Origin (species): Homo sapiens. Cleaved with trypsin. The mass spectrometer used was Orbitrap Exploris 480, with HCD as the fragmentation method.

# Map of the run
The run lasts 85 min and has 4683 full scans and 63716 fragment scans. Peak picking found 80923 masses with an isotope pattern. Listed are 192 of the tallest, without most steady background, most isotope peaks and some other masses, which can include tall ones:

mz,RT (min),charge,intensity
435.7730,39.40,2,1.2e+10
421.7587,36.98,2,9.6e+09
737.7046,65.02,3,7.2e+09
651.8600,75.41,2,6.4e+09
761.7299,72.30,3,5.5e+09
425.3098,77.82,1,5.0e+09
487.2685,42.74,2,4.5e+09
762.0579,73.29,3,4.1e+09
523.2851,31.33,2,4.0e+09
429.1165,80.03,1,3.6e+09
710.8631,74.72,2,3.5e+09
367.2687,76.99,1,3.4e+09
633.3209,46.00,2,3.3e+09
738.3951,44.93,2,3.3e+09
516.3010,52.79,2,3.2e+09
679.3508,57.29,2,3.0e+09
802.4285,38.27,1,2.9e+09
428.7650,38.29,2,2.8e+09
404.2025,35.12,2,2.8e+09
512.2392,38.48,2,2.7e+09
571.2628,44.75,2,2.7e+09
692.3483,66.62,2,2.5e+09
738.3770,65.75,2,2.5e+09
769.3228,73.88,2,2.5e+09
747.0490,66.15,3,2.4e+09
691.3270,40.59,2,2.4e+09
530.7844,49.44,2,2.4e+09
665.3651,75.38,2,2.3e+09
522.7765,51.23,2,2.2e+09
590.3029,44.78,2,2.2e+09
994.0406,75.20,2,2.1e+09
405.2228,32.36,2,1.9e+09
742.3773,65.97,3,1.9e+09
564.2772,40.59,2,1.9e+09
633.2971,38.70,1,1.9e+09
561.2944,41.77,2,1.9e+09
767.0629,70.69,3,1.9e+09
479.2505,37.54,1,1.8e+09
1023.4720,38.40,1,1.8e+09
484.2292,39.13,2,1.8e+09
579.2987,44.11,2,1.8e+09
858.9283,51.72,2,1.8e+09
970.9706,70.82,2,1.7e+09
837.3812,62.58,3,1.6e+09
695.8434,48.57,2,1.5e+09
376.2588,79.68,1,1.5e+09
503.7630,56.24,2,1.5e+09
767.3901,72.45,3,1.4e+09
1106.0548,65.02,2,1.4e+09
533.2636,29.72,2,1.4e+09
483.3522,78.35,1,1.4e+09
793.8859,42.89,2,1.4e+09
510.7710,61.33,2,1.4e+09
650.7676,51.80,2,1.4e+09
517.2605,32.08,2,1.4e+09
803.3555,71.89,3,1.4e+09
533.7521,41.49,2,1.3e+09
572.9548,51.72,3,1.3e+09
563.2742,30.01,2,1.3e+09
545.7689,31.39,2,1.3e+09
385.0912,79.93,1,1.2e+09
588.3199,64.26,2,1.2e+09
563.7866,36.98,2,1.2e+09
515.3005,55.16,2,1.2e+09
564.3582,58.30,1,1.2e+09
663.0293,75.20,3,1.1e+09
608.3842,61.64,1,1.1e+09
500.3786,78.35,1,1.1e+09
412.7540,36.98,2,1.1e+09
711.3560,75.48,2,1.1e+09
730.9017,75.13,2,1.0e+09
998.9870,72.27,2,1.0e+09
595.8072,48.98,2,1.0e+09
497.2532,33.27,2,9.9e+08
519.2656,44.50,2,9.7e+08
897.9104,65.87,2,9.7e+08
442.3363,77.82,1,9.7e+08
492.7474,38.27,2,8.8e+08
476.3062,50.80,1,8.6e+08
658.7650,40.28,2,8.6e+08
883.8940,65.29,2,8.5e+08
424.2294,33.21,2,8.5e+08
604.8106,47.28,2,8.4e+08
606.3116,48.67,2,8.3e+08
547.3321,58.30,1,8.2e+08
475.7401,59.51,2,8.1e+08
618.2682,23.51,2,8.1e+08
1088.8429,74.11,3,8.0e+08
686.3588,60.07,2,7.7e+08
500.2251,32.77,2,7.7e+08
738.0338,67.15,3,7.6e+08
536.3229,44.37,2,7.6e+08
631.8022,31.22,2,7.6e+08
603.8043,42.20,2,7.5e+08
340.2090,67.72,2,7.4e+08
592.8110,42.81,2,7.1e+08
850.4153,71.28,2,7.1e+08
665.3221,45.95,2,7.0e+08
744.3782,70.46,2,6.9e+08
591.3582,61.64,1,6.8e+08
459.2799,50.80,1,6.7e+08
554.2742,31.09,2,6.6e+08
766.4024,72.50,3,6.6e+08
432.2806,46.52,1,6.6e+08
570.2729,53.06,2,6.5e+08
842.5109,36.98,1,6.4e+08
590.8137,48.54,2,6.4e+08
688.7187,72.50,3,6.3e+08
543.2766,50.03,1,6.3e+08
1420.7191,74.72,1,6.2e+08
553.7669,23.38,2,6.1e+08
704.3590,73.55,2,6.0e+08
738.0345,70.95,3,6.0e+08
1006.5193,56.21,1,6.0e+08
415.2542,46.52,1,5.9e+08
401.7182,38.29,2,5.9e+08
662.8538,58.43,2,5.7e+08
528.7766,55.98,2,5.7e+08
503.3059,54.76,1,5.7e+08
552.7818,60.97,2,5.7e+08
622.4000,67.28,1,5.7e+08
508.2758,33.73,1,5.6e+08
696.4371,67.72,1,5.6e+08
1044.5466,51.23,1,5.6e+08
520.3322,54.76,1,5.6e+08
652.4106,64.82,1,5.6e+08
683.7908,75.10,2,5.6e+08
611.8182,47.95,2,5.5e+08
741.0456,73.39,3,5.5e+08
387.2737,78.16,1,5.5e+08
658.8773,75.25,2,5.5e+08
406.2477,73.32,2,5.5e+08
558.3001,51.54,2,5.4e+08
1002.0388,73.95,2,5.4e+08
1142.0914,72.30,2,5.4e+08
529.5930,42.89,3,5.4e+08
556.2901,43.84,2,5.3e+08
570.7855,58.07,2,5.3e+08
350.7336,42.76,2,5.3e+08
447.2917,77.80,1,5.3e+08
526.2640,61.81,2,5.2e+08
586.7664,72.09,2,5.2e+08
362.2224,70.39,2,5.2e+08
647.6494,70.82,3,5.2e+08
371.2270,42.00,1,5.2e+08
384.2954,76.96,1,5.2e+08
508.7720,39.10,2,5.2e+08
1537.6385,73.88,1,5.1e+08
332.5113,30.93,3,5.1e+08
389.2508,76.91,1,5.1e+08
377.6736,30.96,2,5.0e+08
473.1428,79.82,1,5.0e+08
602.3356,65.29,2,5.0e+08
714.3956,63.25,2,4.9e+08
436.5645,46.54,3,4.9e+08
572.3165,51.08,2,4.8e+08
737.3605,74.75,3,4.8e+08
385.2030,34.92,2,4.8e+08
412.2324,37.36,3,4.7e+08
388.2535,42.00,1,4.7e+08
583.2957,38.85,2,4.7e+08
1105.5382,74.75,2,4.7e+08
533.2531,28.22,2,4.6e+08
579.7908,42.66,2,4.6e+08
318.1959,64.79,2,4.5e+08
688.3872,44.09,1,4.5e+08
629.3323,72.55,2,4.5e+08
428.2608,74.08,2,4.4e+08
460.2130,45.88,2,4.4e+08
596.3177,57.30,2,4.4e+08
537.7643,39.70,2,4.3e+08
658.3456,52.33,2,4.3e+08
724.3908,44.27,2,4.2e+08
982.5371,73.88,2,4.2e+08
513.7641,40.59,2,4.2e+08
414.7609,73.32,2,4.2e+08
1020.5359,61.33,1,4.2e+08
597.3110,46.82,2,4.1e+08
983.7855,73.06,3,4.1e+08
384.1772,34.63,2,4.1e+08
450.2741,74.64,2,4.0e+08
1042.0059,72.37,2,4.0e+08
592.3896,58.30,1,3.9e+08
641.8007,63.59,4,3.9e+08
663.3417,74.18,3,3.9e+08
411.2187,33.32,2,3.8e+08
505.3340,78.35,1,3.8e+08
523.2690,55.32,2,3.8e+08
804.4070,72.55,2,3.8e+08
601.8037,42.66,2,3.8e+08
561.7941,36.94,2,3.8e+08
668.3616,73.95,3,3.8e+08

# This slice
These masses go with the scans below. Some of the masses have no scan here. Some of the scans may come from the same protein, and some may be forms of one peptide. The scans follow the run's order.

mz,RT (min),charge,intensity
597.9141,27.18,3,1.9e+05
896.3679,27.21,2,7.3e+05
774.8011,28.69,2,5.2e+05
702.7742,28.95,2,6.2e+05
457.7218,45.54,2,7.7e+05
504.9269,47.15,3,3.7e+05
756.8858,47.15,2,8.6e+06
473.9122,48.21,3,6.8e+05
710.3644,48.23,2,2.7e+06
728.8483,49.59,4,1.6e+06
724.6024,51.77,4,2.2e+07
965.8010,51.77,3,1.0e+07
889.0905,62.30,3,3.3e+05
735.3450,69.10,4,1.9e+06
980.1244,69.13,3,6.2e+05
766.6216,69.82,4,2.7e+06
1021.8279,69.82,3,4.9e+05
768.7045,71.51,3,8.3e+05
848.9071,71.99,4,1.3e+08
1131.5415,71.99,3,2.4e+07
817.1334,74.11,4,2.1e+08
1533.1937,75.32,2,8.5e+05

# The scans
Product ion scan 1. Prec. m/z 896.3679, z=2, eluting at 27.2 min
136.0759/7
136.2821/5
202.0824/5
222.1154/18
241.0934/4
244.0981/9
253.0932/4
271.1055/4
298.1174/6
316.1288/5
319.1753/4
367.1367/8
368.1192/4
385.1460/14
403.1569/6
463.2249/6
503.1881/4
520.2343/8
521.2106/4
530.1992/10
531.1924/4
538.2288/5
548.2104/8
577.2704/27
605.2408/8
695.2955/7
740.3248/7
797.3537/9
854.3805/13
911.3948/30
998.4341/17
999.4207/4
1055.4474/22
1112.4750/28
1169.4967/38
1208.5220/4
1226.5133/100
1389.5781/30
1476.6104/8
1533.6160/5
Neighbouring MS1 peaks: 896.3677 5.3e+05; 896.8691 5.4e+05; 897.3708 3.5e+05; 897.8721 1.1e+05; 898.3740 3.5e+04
Proposed peptide: GGSGGSYGGGGSGGGYGGGSGSR [high, 99%]
Assignments:
- Imm-Y, 136.0759
- b3, 202.0824
- b4-H2O, 241.0934
- b5-H2O, 298.1174
- b5, 316.1288
- y3, 319.1753
- b6-H2O, 385.1460
- b6, 403.1569
- y5, 463.2249
- b7-H2O, 548.2104
- y7, 577.2704
- b8-H2O, 605.2408
- y17²⁺, 695.2955
- y8, 740.3248
- y9, 797.3537
- y10, 854.3805
- y11, 911.3948
- y12, 998.4341
- y13, 1055.4474
- y14, 1112.4750
- y15, 1169.4967
- y16-H2O, 1208.5220
- y16, 1226.5133
- y17, 1389.5781
- y18, 1476.6104
- y19, 1533.6160

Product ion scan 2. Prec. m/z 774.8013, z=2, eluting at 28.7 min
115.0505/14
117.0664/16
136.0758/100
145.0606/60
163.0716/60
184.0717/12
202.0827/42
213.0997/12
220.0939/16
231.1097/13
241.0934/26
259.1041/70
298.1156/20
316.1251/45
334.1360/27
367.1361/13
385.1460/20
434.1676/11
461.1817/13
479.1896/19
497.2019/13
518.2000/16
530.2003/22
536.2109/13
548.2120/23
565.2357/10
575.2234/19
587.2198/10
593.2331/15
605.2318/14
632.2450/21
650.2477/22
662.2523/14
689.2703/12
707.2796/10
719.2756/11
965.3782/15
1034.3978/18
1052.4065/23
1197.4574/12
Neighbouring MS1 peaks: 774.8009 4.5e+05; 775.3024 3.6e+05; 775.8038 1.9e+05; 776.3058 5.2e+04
Relative to scan 1, this peptide measures about 243.13 Da lighter. Shared peaks include scan 1's b3 and b5. Shifted by that mass: scan 1's y5 to 220.0939 (y3 here), y7 to 334.1360 (y5 here), y8 to 497.2019 (y6 here).
Proposed peptide: GGSGGSYGGGGSGGGYGGGSG [fairly high, 90%]
Assignments:
- b2, 115.0505
- Imm-Y, 136.0758
- y2-H2O, 145.0606
- y2, 163.0716
- b3-H2O, 184.0717
- b3, 202.0827
- y3, 220.0939
- a4, 231.1097
- b4-H2O, 241.0934
- b4, 259.1041
- b5-H2O, 298.1156
- b5, 316.1251
- y5, 334.1360
- b6-H2O, 385.1460
- y6-H2O, 479.1896
- y6, 497.2019
- y7-H2O, 536.2109
- b7-H2O, 548.2120
- y8-H2O, 593.2331
- b8-H2O, 605.2318
- y9-H2O, 650.2477
- b9-H2O, 662.2523
- b10-H2O, 719.2756
- y14-H2O, 965.3782
- b15-H2O, 1034.3978
- b15, 1052.4065
- b16-H2O, 1197.4574

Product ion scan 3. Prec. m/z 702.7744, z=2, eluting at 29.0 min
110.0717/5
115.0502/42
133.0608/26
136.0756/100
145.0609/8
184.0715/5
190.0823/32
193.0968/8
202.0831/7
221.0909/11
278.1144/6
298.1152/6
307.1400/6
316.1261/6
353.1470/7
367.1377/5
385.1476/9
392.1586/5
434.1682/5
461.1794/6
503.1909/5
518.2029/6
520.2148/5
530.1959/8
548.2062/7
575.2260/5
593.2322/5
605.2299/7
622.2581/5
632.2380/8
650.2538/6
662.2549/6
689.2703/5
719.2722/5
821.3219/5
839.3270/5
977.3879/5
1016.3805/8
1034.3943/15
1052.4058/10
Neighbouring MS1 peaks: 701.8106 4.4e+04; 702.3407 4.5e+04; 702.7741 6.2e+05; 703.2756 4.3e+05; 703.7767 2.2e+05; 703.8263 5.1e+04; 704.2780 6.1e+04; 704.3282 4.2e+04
Relative to scan 2, the neutral mass is about 144.05 Da lighter. The peaks in common include that scan's b2, b3, b5 and b15. Shifted by that mass: that scan's y5 to 190.0823 (y3 here), y6 to 353.1470 (y4 here).
Proposed peptide: GGSGGSYGGGGSGGGYGGG [fairly high, 90%]
Assignments:
- b2, 115.0502
- y2, 133.0608
- Imm-Y, 136.0756
- int GS, 145.0609
- b3-H2O, 184.0715
- y3, 190.0823
- int YG-CO, 193.0968
- b3, 202.0831
- int YG, 221.0909
- int YGG, 278.1144
- b5-H2O, 298.1152
- b5, 316.1261
- y4, 353.1470
- b6-H2O, 385.1476
- b7-H2O, 548.2062
- y8-H2O, 593.2322
- b8-H2O, 605.2299
- y9-H2O, 650.2538
- b9-H2O, 662.2549
- b10-H2O, 719.2722
- y12-H2O, 821.3219
- y12, 839.3270
- b15-H2O, 1034.3943
- b15, 1052.4058

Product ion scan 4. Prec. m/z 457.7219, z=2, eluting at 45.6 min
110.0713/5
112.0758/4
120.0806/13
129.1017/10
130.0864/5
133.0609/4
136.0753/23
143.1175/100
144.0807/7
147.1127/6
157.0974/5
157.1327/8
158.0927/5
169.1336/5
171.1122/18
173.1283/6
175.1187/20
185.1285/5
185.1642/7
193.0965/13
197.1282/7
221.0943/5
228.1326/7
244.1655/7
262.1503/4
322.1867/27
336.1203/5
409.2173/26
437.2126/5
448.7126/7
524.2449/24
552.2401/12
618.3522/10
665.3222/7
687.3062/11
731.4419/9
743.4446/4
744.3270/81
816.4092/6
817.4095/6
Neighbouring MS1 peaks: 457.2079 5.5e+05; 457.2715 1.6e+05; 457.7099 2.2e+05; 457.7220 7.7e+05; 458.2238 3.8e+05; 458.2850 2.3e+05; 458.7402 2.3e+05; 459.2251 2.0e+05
Proposed peptide: GLGYDFSR [high, 99%]
Assignments:
- Imm-F, 120.0806
- Imm-Y, 136.0753
- a2, 143.1175
- y1-NH3, 158.0927
- b2, 171.1122
- y1, 175.1187
- b3, 228.1326
- y2, 262.1503
- int GYD, 336.1203
- y3, 409.2173
- parent-H2O²⁺, 448.7126
- y4, 524.2449
- y5, 687.3062
- y6, 744.3270

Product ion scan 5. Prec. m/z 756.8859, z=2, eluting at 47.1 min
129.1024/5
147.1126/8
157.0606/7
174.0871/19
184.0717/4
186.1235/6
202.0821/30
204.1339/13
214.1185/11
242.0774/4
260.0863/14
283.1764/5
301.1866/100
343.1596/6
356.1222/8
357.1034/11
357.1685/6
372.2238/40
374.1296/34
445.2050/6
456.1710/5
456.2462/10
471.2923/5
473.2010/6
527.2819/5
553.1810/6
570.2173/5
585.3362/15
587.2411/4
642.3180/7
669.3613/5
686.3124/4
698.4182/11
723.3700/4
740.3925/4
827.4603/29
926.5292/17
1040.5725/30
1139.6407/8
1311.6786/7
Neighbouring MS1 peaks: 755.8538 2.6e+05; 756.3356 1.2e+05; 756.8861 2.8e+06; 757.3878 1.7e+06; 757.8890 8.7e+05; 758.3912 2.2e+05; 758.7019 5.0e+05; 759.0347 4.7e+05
Proposed peptide: NSGDVNVEINVAPGK [high, 99%]
Assignments:
- y1-H2O, 129.1024
- y1, 147.1126
- a2, 174.0871
- b2-H2O, 184.0717
- y2-H2O, 186.1235
- b2, 202.0821
- y2, 204.1339
- int VN, 214.1185
- b3-NH3, 242.0774
- int SGD, 260.0863
- y3-H2O, 283.1764
- y3, 301.1866
- int NVE, 343.1596
- b4-H2O, 356.1222
- b4-NH3, 357.1034
- y4, 372.2238
- b4, 374.1296
- a5, 445.2050
- b5-NH3, 456.1710
- int NVEI, 456.2462
- y5, 471.2923
- b5, 473.2010
- b6-NH3, 570.2173
- y6, 585.3362
- b6, 587.2411
- b7, 686.3124
- y7, 698.4182
- y8, 827.4603
- y9, 926.5292
- y10, 1040.5725
- y11, 1139.6407
- y13, 1311.6786

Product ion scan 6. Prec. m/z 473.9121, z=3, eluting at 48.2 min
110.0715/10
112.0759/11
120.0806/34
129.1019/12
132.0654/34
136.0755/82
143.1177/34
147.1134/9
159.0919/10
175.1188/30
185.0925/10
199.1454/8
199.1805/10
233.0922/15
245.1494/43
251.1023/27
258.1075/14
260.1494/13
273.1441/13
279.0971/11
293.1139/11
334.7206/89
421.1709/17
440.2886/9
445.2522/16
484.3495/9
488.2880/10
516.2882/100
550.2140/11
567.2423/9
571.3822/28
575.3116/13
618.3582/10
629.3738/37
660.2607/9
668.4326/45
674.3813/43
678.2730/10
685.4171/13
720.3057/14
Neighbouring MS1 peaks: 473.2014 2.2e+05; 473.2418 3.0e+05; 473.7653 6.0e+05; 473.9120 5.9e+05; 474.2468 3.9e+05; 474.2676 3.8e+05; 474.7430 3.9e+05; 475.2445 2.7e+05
Proposed peptide: QEYEQLIAK[Formyl]NR [fairly high, 90%]
Assignments:
- Imm-Y, 136.0755
- y1, 175.1188
- b2, 258.1075
- b3, 421.1709
- y3, 445.2522
- y4, 516.2882
- b4, 550.2140
- y5, 629.3738
- b5-H2O, 660.2607
- b5, 678.2730

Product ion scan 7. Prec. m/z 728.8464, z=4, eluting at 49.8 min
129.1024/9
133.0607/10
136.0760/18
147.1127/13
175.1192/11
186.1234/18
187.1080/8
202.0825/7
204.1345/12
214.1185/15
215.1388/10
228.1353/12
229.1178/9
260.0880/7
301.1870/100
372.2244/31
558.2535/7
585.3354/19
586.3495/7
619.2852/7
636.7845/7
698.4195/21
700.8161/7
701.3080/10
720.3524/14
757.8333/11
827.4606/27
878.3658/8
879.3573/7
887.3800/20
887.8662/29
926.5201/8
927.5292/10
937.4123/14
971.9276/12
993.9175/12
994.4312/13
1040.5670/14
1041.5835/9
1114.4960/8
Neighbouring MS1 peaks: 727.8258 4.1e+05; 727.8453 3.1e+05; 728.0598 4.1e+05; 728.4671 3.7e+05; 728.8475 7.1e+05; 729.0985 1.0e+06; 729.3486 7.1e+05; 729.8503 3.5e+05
Compared with scan 5, this peptide measures about 1399.60 Da heavier. The peaks in common include scan 5's y2, y3, y4, y6, y7, y8, y9 and y10.
Proposed peptide: N[Deamidated]HKEEM[Oxidation]SQLTGQNSGDVNVEINVAPGK [medium, 65%]; or NHKEEM[Oxidation]SQ[Deamidated]LTGQNSGDVNVEINVAPGK [very low, 25%]
Assignments, assuming the first:
- y1-H2O, 129.1024
- y1, 147.1127
- y2-H2O, 186.1234
- y2-NH3, 187.1080
- int NS, 202.0825
- y2, 204.1345
- int VN, 214.1185
- int LT, 215.1388
- int IN, 228.1353
- int VE, 229.1178
- int SGD, 260.0880
- y3, 301.1870
- y4, 372.2244
- y6, 585.3354
- b11²⁺, 636.7845
- y7, 698.4195
- b12²⁺, 700.8161
- b13²⁺, 757.8333
- y8, 827.4606
- b16-H2O²⁺, 878.3658
- b16²⁺, 887.3800
- y9, 926.5201
- y9+i, 927.5292
- b18²⁺, 993.9175
- y10, 1040.5670
- b9, 1114.4960

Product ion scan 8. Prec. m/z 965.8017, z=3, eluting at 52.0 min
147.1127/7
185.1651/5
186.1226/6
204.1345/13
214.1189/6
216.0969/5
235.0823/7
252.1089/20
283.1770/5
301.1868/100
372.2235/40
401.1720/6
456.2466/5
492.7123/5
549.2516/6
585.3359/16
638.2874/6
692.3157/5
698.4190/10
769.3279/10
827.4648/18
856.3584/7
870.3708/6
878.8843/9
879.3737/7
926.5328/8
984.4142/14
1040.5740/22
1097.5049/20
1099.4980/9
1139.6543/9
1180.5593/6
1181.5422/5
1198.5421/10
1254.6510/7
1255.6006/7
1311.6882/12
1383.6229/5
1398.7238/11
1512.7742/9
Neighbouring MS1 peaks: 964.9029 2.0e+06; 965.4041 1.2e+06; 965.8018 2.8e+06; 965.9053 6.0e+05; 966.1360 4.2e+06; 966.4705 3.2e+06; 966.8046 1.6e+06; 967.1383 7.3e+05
Against scan 5, this peptide measures about 1382.63 Da heavier. Shared peaks include that scan's y4, y6, y7, y8, y9, y10, y11 and y13.
Proposed peptide: NHKEEMSQLTGQNSGDVNVEINVAPGK [high, 99%]
Assignments:
- y1, 147.1127
- y2-H2O, 186.1226
- y2, 204.1345
- int VN, 214.1189
- int SQ, 216.0969
- b2-NH3, 235.0823
- b2, 252.1089
- y3-H2O, 283.1770
- y3, 301.1868
- y4, 372.2235
- int NVEI, 456.2466
- b8²⁺, 492.7123
- b9²⁺, 549.2516
- y6, 585.3359
- b5, 638.2874
- b12²⁺, 692.3157
- y7, 698.4190
- b6, 769.3279
- y8, 827.4648
- b7, 856.3584
- b16-NH3²⁺, 870.3708
- b16²⁺, 878.8843
- y9, 926.5328
- b8, 984.4142
- y10, 1040.5740
- b9, 1097.5049
- b20²⁺, 1099.4980
- y11, 1139.6543
- b10, 1198.5421
- y12, 1254.6510
- y13, 1311.6882
- b12, 1383.6229
- y14, 1398.7238
- y15, 1512.7742

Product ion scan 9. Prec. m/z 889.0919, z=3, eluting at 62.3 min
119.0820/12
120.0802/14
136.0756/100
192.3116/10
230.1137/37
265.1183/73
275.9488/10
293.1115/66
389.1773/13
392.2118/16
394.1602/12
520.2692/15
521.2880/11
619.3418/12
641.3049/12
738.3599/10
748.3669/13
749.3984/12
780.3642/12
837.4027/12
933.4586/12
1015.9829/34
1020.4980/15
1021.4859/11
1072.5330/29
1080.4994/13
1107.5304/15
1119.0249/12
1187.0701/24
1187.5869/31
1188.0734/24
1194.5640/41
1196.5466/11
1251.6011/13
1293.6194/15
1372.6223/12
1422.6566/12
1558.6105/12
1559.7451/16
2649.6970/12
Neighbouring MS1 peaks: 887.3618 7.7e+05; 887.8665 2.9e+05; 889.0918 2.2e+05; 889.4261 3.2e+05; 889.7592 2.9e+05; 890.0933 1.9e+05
Proposed peptide: YETQITQIEHEVSSSGQEVQSSAK [high, 99%]
Assignments:
- Imm-Y, 136.0756
- int TQ, 230.1137
- a2, 265.1183
- b2, 293.1115
- y4, 392.2118
- b3, 394.1602
- y5, 520.2692
- y6, 619.3418
- y15²⁺, 780.3642
- y9, 933.4586
- y19²⁺, 1015.9829
- y10, 1020.4980
- y20²⁺, 1072.5330
- y11, 1107.5304
- y22²⁺, 1187.0701
- y12, 1194.5640
- y23²⁺, 1251.6011
- y13, 1293.6194
- b11, 1372.6223
- y14, 1422.6566
- y15, 1559.7451

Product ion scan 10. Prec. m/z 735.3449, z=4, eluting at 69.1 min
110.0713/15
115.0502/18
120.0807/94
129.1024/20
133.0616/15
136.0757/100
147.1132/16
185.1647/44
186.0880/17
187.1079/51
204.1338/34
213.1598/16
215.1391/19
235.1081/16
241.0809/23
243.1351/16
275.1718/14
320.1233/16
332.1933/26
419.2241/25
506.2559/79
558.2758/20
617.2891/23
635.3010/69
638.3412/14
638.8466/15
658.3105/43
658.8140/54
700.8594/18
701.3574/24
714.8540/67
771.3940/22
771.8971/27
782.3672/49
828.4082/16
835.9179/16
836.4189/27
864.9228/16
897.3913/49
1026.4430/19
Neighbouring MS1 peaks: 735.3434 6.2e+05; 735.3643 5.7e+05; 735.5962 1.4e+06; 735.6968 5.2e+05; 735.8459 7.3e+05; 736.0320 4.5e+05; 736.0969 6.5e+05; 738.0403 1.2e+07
Proposed peptide: LEK[Carboxymethyl]EIETYHNLLEGGQEDFESSGAGK [medium, 70%]
Assignments:
- Imm-H, 110.0713
- int GG, 115.0502
- Imm-F, 120.0807
- y1-H2O, 129.1024
- Imm-Y, 136.0757
- y1, 147.1132
- int GQ, 186.0880
- y2-NH3, 187.1079
- y2, 204.1338
- a2, 215.1391
- b2, 243.1351
- y3, 275.1718
- y4, 332.1933
- y5, 419.2241
- y6, 506.2559
- b4, 558.2758
- y7-H2O, 617.2891
- y7, 635.3010
- b10²⁺, 658.3105
- b10²⁺+i, 658.8140
- b11²⁺, 714.8540
- b12²⁺, 771.3940
- b12²⁺+i, 771.8971
- y8, 782.3672
- b13²⁺, 835.9179
- b13²⁺+i, 836.4189
- y9, 897.3913
- y10, 1026.4430

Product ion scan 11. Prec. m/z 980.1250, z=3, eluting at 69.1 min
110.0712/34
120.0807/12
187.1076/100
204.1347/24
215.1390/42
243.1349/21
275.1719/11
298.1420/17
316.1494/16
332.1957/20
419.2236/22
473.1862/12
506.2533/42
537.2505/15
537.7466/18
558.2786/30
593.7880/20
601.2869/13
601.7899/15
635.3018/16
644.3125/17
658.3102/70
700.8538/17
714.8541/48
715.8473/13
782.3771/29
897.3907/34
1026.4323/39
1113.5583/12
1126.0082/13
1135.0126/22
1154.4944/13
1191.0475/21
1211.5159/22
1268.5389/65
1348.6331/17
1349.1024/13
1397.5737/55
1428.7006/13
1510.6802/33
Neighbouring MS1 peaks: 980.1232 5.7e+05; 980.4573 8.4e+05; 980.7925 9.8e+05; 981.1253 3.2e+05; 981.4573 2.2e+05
Proposed peptide: LEK[Carboxymethyl]EIETYHNLLEGGQEDFESSGAGK [medium, 75%]
Assignments:
- Imm-H, 110.0712
- Imm-F, 120.0807
- y2-NH3, 187.1076
- y2, 204.1347
- a2, 215.1390
- b2, 243.1349
- y3, 275.1719
- int EK[Carboxymethyl]-H2O, 298.1420
- int EK[Carboxymethyl], 316.1494
- y4, 332.1957
- y5, 419.2236
- y6, 506.2533
- b4, 558.2786
- b9²⁺, 601.2869
- b9²⁺+i, 601.7899
- y7, 635.3018
- b10²⁺, 658.3102
- b11²⁺, 714.8541
- y8, 782.3771
- y9, 897.3907
- y10, 1026.4323
- y21-NH3²⁺, 1126.0082
- y11, 1154.4944
- y22²⁺, 1191.0475
- y12, 1211.5159
- y13, 1268.5389
- y24²⁺, 1348.6331
- y14, 1397.5737
- b11, 1428.7006
- y15, 1510.6802

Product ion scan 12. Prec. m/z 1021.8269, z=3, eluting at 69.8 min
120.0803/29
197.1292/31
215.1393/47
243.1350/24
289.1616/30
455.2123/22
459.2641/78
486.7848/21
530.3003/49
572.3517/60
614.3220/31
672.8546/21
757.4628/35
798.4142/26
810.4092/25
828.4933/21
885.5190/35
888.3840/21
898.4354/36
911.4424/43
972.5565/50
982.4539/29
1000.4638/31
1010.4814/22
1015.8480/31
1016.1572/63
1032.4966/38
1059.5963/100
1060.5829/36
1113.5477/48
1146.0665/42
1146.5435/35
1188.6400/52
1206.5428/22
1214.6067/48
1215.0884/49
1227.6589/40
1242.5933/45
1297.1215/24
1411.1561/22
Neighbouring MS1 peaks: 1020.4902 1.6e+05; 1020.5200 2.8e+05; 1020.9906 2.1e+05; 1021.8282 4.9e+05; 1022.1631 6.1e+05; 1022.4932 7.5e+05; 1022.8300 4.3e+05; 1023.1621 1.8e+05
Proposed peptide: EIETYHNLLEGGQEDFESSGAGKIGLGGR [high, 99%]
Assignments:
- Imm-F, 120.0803
- a2, 215.1393
- b2, 243.1350
- y3, 289.1616
- b4-H2O, 455.2123
- y5, 459.2641
- y11²⁺, 486.7848
- y12²⁺, 530.3003
- y6, 572.3517
- y8, 757.4628
- y9, 828.4933
- y10, 885.5190
- y19²⁺, 911.4424
- y11, 972.5565
- b8-H2O, 982.4539
- b8, 1000.4638
- parent-NH3³⁺, 1016.1572
- y21²⁺, 1032.4966
- y12, 1059.5963
- b9, 1113.5477
- y23²⁺, 1146.0665
- y13, 1188.6400
- y24²⁺, 1214.6067
- b10, 1242.5933
- y27²⁺, 1411.1561

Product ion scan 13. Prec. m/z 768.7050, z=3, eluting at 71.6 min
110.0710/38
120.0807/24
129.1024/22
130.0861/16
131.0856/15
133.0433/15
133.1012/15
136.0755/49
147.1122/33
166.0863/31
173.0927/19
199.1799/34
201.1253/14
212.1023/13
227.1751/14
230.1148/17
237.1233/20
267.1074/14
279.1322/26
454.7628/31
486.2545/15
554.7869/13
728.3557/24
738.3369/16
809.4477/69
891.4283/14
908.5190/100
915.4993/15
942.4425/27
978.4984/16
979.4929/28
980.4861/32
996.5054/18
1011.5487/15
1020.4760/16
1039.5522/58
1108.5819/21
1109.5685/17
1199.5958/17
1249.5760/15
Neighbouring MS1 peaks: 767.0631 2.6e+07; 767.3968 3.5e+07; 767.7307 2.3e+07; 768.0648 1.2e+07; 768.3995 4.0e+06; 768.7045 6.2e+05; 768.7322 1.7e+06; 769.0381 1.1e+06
Proposed peptide: KDIENQYETQITQIEHEVS [fairly high, 90%]
Assignments:
- Imm-H, 110.0710
- Imm-Y, 136.0755
- b4, 486.2545
- b6, 728.3557
- b7, 891.4283
- y8, 942.4425
- b8, 1020.4760
- b10, 1249.5760

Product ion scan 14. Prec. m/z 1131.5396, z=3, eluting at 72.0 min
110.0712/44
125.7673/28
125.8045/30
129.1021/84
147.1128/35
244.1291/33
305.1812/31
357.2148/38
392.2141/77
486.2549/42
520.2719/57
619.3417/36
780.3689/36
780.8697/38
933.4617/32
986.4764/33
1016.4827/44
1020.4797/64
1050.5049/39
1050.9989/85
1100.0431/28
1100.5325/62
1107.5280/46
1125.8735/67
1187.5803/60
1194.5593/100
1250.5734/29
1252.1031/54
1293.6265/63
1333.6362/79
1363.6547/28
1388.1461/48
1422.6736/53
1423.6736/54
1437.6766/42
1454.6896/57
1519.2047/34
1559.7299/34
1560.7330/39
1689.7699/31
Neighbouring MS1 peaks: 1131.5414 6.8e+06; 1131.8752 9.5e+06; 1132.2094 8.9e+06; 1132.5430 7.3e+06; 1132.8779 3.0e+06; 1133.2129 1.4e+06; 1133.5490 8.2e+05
Compared with scan 9, this peptide measures about 727.34 Da heavier. The peaks in common include scan 9's y6, y9, y11, y12, y13, y14, y15 and y15²⁺.
Proposed peptide: KDIENQYETQITQIEHEVSSSGQEVQSSAK [high, 99%]
Assignments:
- Imm-H, 110.0712
- y1-H2O, 129.1021
- y1, 147.1128
- b2, 244.1291
- y3, 305.1812
- b3, 357.2148
- y4, 392.2141
- b4, 486.2549
- y5, 520.2719
- y6, 619.3417
- y15²⁺, 780.3689
- y15²⁺+i, 780.8697
- y9, 933.4617
- b17²⁺, 1050.5049
- b17²⁺+i, 1050.9989
- b18²⁺, 1100.0431
- y11, 1107.5280
- parent-NH3³⁺, 1125.8735
- y12, 1194.5593
- b22-NH3²⁺, 1250.5734
- y13, 1293.6265
- y25-H2O²⁺, 1388.1461
- y14, 1422.6736
- y14+i, 1423.6736
- y15, 1559.7299
- y15+i, 1560.7330

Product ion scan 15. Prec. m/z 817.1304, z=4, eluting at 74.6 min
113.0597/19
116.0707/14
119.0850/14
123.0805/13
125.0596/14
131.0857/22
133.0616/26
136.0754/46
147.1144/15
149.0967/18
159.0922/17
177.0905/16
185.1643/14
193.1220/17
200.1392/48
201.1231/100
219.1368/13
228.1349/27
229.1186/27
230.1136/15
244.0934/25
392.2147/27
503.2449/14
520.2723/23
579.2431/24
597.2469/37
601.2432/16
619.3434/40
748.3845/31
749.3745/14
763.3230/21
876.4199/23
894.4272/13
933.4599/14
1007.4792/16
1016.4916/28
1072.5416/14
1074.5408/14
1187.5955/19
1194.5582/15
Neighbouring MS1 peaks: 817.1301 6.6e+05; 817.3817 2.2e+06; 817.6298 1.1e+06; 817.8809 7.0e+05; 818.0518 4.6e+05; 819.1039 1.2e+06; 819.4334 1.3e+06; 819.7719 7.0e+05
Proposed peptide: DIEN[Deamidated]QYETQITQIEHEVSSSGQEVQSSAK [very low, 35%]; or DIENQ[Deamidated]YETQITQIEHEVSSSGQEVQSSAK [very low, 25%]; or DIENQYETQITQ[Deamidated]IEHEVSSSGQEVQSSAK [very low, 15%]; or DIENQYETQ[Deamidated]ITQIEHEVSSSGQEVQSSAK [very low, 10%]
Assignments, assuming the first:
- Imm-Y, 136.0754
- y1, 147.1144
- y2-H2O, 200.1392
- a2, 201.1231
- int VQ, 228.1349
- b2, 229.1186
- int TQ, 230.1136
- int N[Deamidated]Q, 244.0934
- y4, 392.2147
- y5-NH3, 503.2449
- y5, 520.2723
- b5, 601.2432
- y6, 619.3434
- y7, 748.3845
- y9, 933.4599
- y19-NH3²⁺, 1007.4792
- y20²⁺, 1072.5416
- y12, 1194.5582

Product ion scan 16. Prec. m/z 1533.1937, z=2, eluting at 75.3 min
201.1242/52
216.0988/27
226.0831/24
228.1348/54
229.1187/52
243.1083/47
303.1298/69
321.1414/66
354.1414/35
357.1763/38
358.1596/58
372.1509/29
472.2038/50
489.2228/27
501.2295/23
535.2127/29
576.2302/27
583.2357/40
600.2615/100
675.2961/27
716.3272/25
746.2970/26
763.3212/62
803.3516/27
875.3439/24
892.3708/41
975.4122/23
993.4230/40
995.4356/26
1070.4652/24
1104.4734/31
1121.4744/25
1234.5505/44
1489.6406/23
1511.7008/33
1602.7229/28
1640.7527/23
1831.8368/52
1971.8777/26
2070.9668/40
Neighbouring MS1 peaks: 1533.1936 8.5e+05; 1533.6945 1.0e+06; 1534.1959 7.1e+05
Proposed peptide: DIENQYETQITQIEHEVSSSGQEVQSS [high, 99%]
Assignments:
- a2, 201.1242
- int QS, 216.0988
- int VQ, 228.1348
- b2, 229.1187
- int NQ, 243.1083
- y3-H2O, 303.1298
- y3, 321.1414
- int ENQ-H2O, 354.1414
- int IEN, 357.1763
- b3, 358.1596
- int ENQ, 372.1509
- b4, 472.2038
- int ENQY, 535.2127
- b5-NH3, 583.2357
- b5, 600.2615
- y7-H2O, 716.3272
- b6-NH3, 746.2970
- b6, 763.3212
- y8-H2O, 803.3516
- b7-NH3, 875.3439
- b7, 892.3708
- b8-H2O, 975.4122
- b8, 993.4230
- y10, 995.4356
- b9, 1121.4744
- b10, 1234.5505
- y14, 1489.6406
- y15, 1602.7229
- y17, 1831.8368
- b16, 1971.8777
- b17, 2070.9668

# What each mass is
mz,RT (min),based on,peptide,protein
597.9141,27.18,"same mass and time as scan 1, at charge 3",GGSGGSYGGGGSGGGYGGGSGSR,"KRT9 (or a close relative), a contaminant"
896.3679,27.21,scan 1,GGSGGSYGGGGSGGGYGGGSGSR,"KRT9 (or a close relative), a contaminant"
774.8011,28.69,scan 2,GGSGGSYGGGGSGGGYGGGSG,"KRT9 (or a close relative), a contaminant"
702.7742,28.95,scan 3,GGSGGSYGGGGSGGGYGGG,"KRT9 (or a close relative), a contaminant"
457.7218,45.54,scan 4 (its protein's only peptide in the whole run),GLGYDFSR,SLC12A1 (rests on one peptide)
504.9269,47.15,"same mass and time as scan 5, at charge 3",NSGDVNVEINVAPGK,"KRT9 (or a close relative), a contaminant"
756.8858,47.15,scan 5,NSGDVNVEINVAPGK,"KRT9 (or a close relative), a contaminant"
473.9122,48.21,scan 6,QEYEQLIAK[Formyl]NR,"KRT9 (or a close relative), a contaminant"
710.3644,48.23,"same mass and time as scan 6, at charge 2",QEYEQLIAK[Formyl]NR,"KRT9 (or a close relative), a contaminant"
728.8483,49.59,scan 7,N[Deamidated]HKEEM[Oxidation]SQLTGQNSGDVNVEINVAPGK (site uncertain),"KRT9 (or a close relative), a contaminant"
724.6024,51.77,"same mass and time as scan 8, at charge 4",NHKEEMSQLTGQNSGDVNVEINVAPGK,"KRT9 (or a close relative), a contaminant"
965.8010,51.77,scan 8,NHKEEMSQLTGQNSGDVNVEINVAPGK,"KRT9 (or a close relative), a contaminant"
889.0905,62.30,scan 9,YETQITQIEHEVSSSGQEVQSSAK,"KRT9 (or a close relative), a contaminant"
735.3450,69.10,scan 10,LEK[Carboxymethyl]EIETYHNLLEGGQEDFESSGAGK (uncertain),"KRT9 (or a close relative), a contaminant, if the peptide is right"
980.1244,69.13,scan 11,LEK[Carboxymethyl]EIETYHNLLEGGQEDFESSGAGK (uncertain),"KRT9 (or a close relative), a contaminant, if the peptide is right"
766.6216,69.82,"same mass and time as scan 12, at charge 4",EIETYHNLLEGGQEDFESSGAGKIGLGGR,"KRT9 (or a close relative), a contaminant"
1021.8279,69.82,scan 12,EIETYHNLLEGGQEDFESSGAGKIGLGGR,"KRT9 (or a close relative), a contaminant"
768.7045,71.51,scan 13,KDIENQYETQITQIEHEVS,"KRT9 (or a close relative), a contaminant"
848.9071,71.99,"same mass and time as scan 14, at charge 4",KDIENQYETQITQIEHEVSSSGQEVQSSAK,"KRT9 (or a close relative), a contaminant"
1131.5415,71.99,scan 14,KDIENQYETQITQIEHEVSSSGQEVQSSAK,"KRT9 (or a close relative), a contaminant"
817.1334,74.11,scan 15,DIEN[Deamidated]QYETQITQIEHEVSSSGQEVQSSAK (site uncertain),"KRT9 (or a close relative), a contaminant"
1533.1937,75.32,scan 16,DIENQYETQITQIEHEVSSSGQEVQSS,"KRT9 (or a close relative), a contaminant"

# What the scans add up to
- Scans 1, 2, 3, 5, 6, 7, 8, 9, 12, 13, 14, 15 and 16: 12 peptides of Keratin, type I cytoskeletal 9 (KRT9, P35527), a common contaminant. These scans cover residues 291-317, 328-368, 450-478 and 491-513 of its 623 residues. Scans 10 and 11 may belong here too.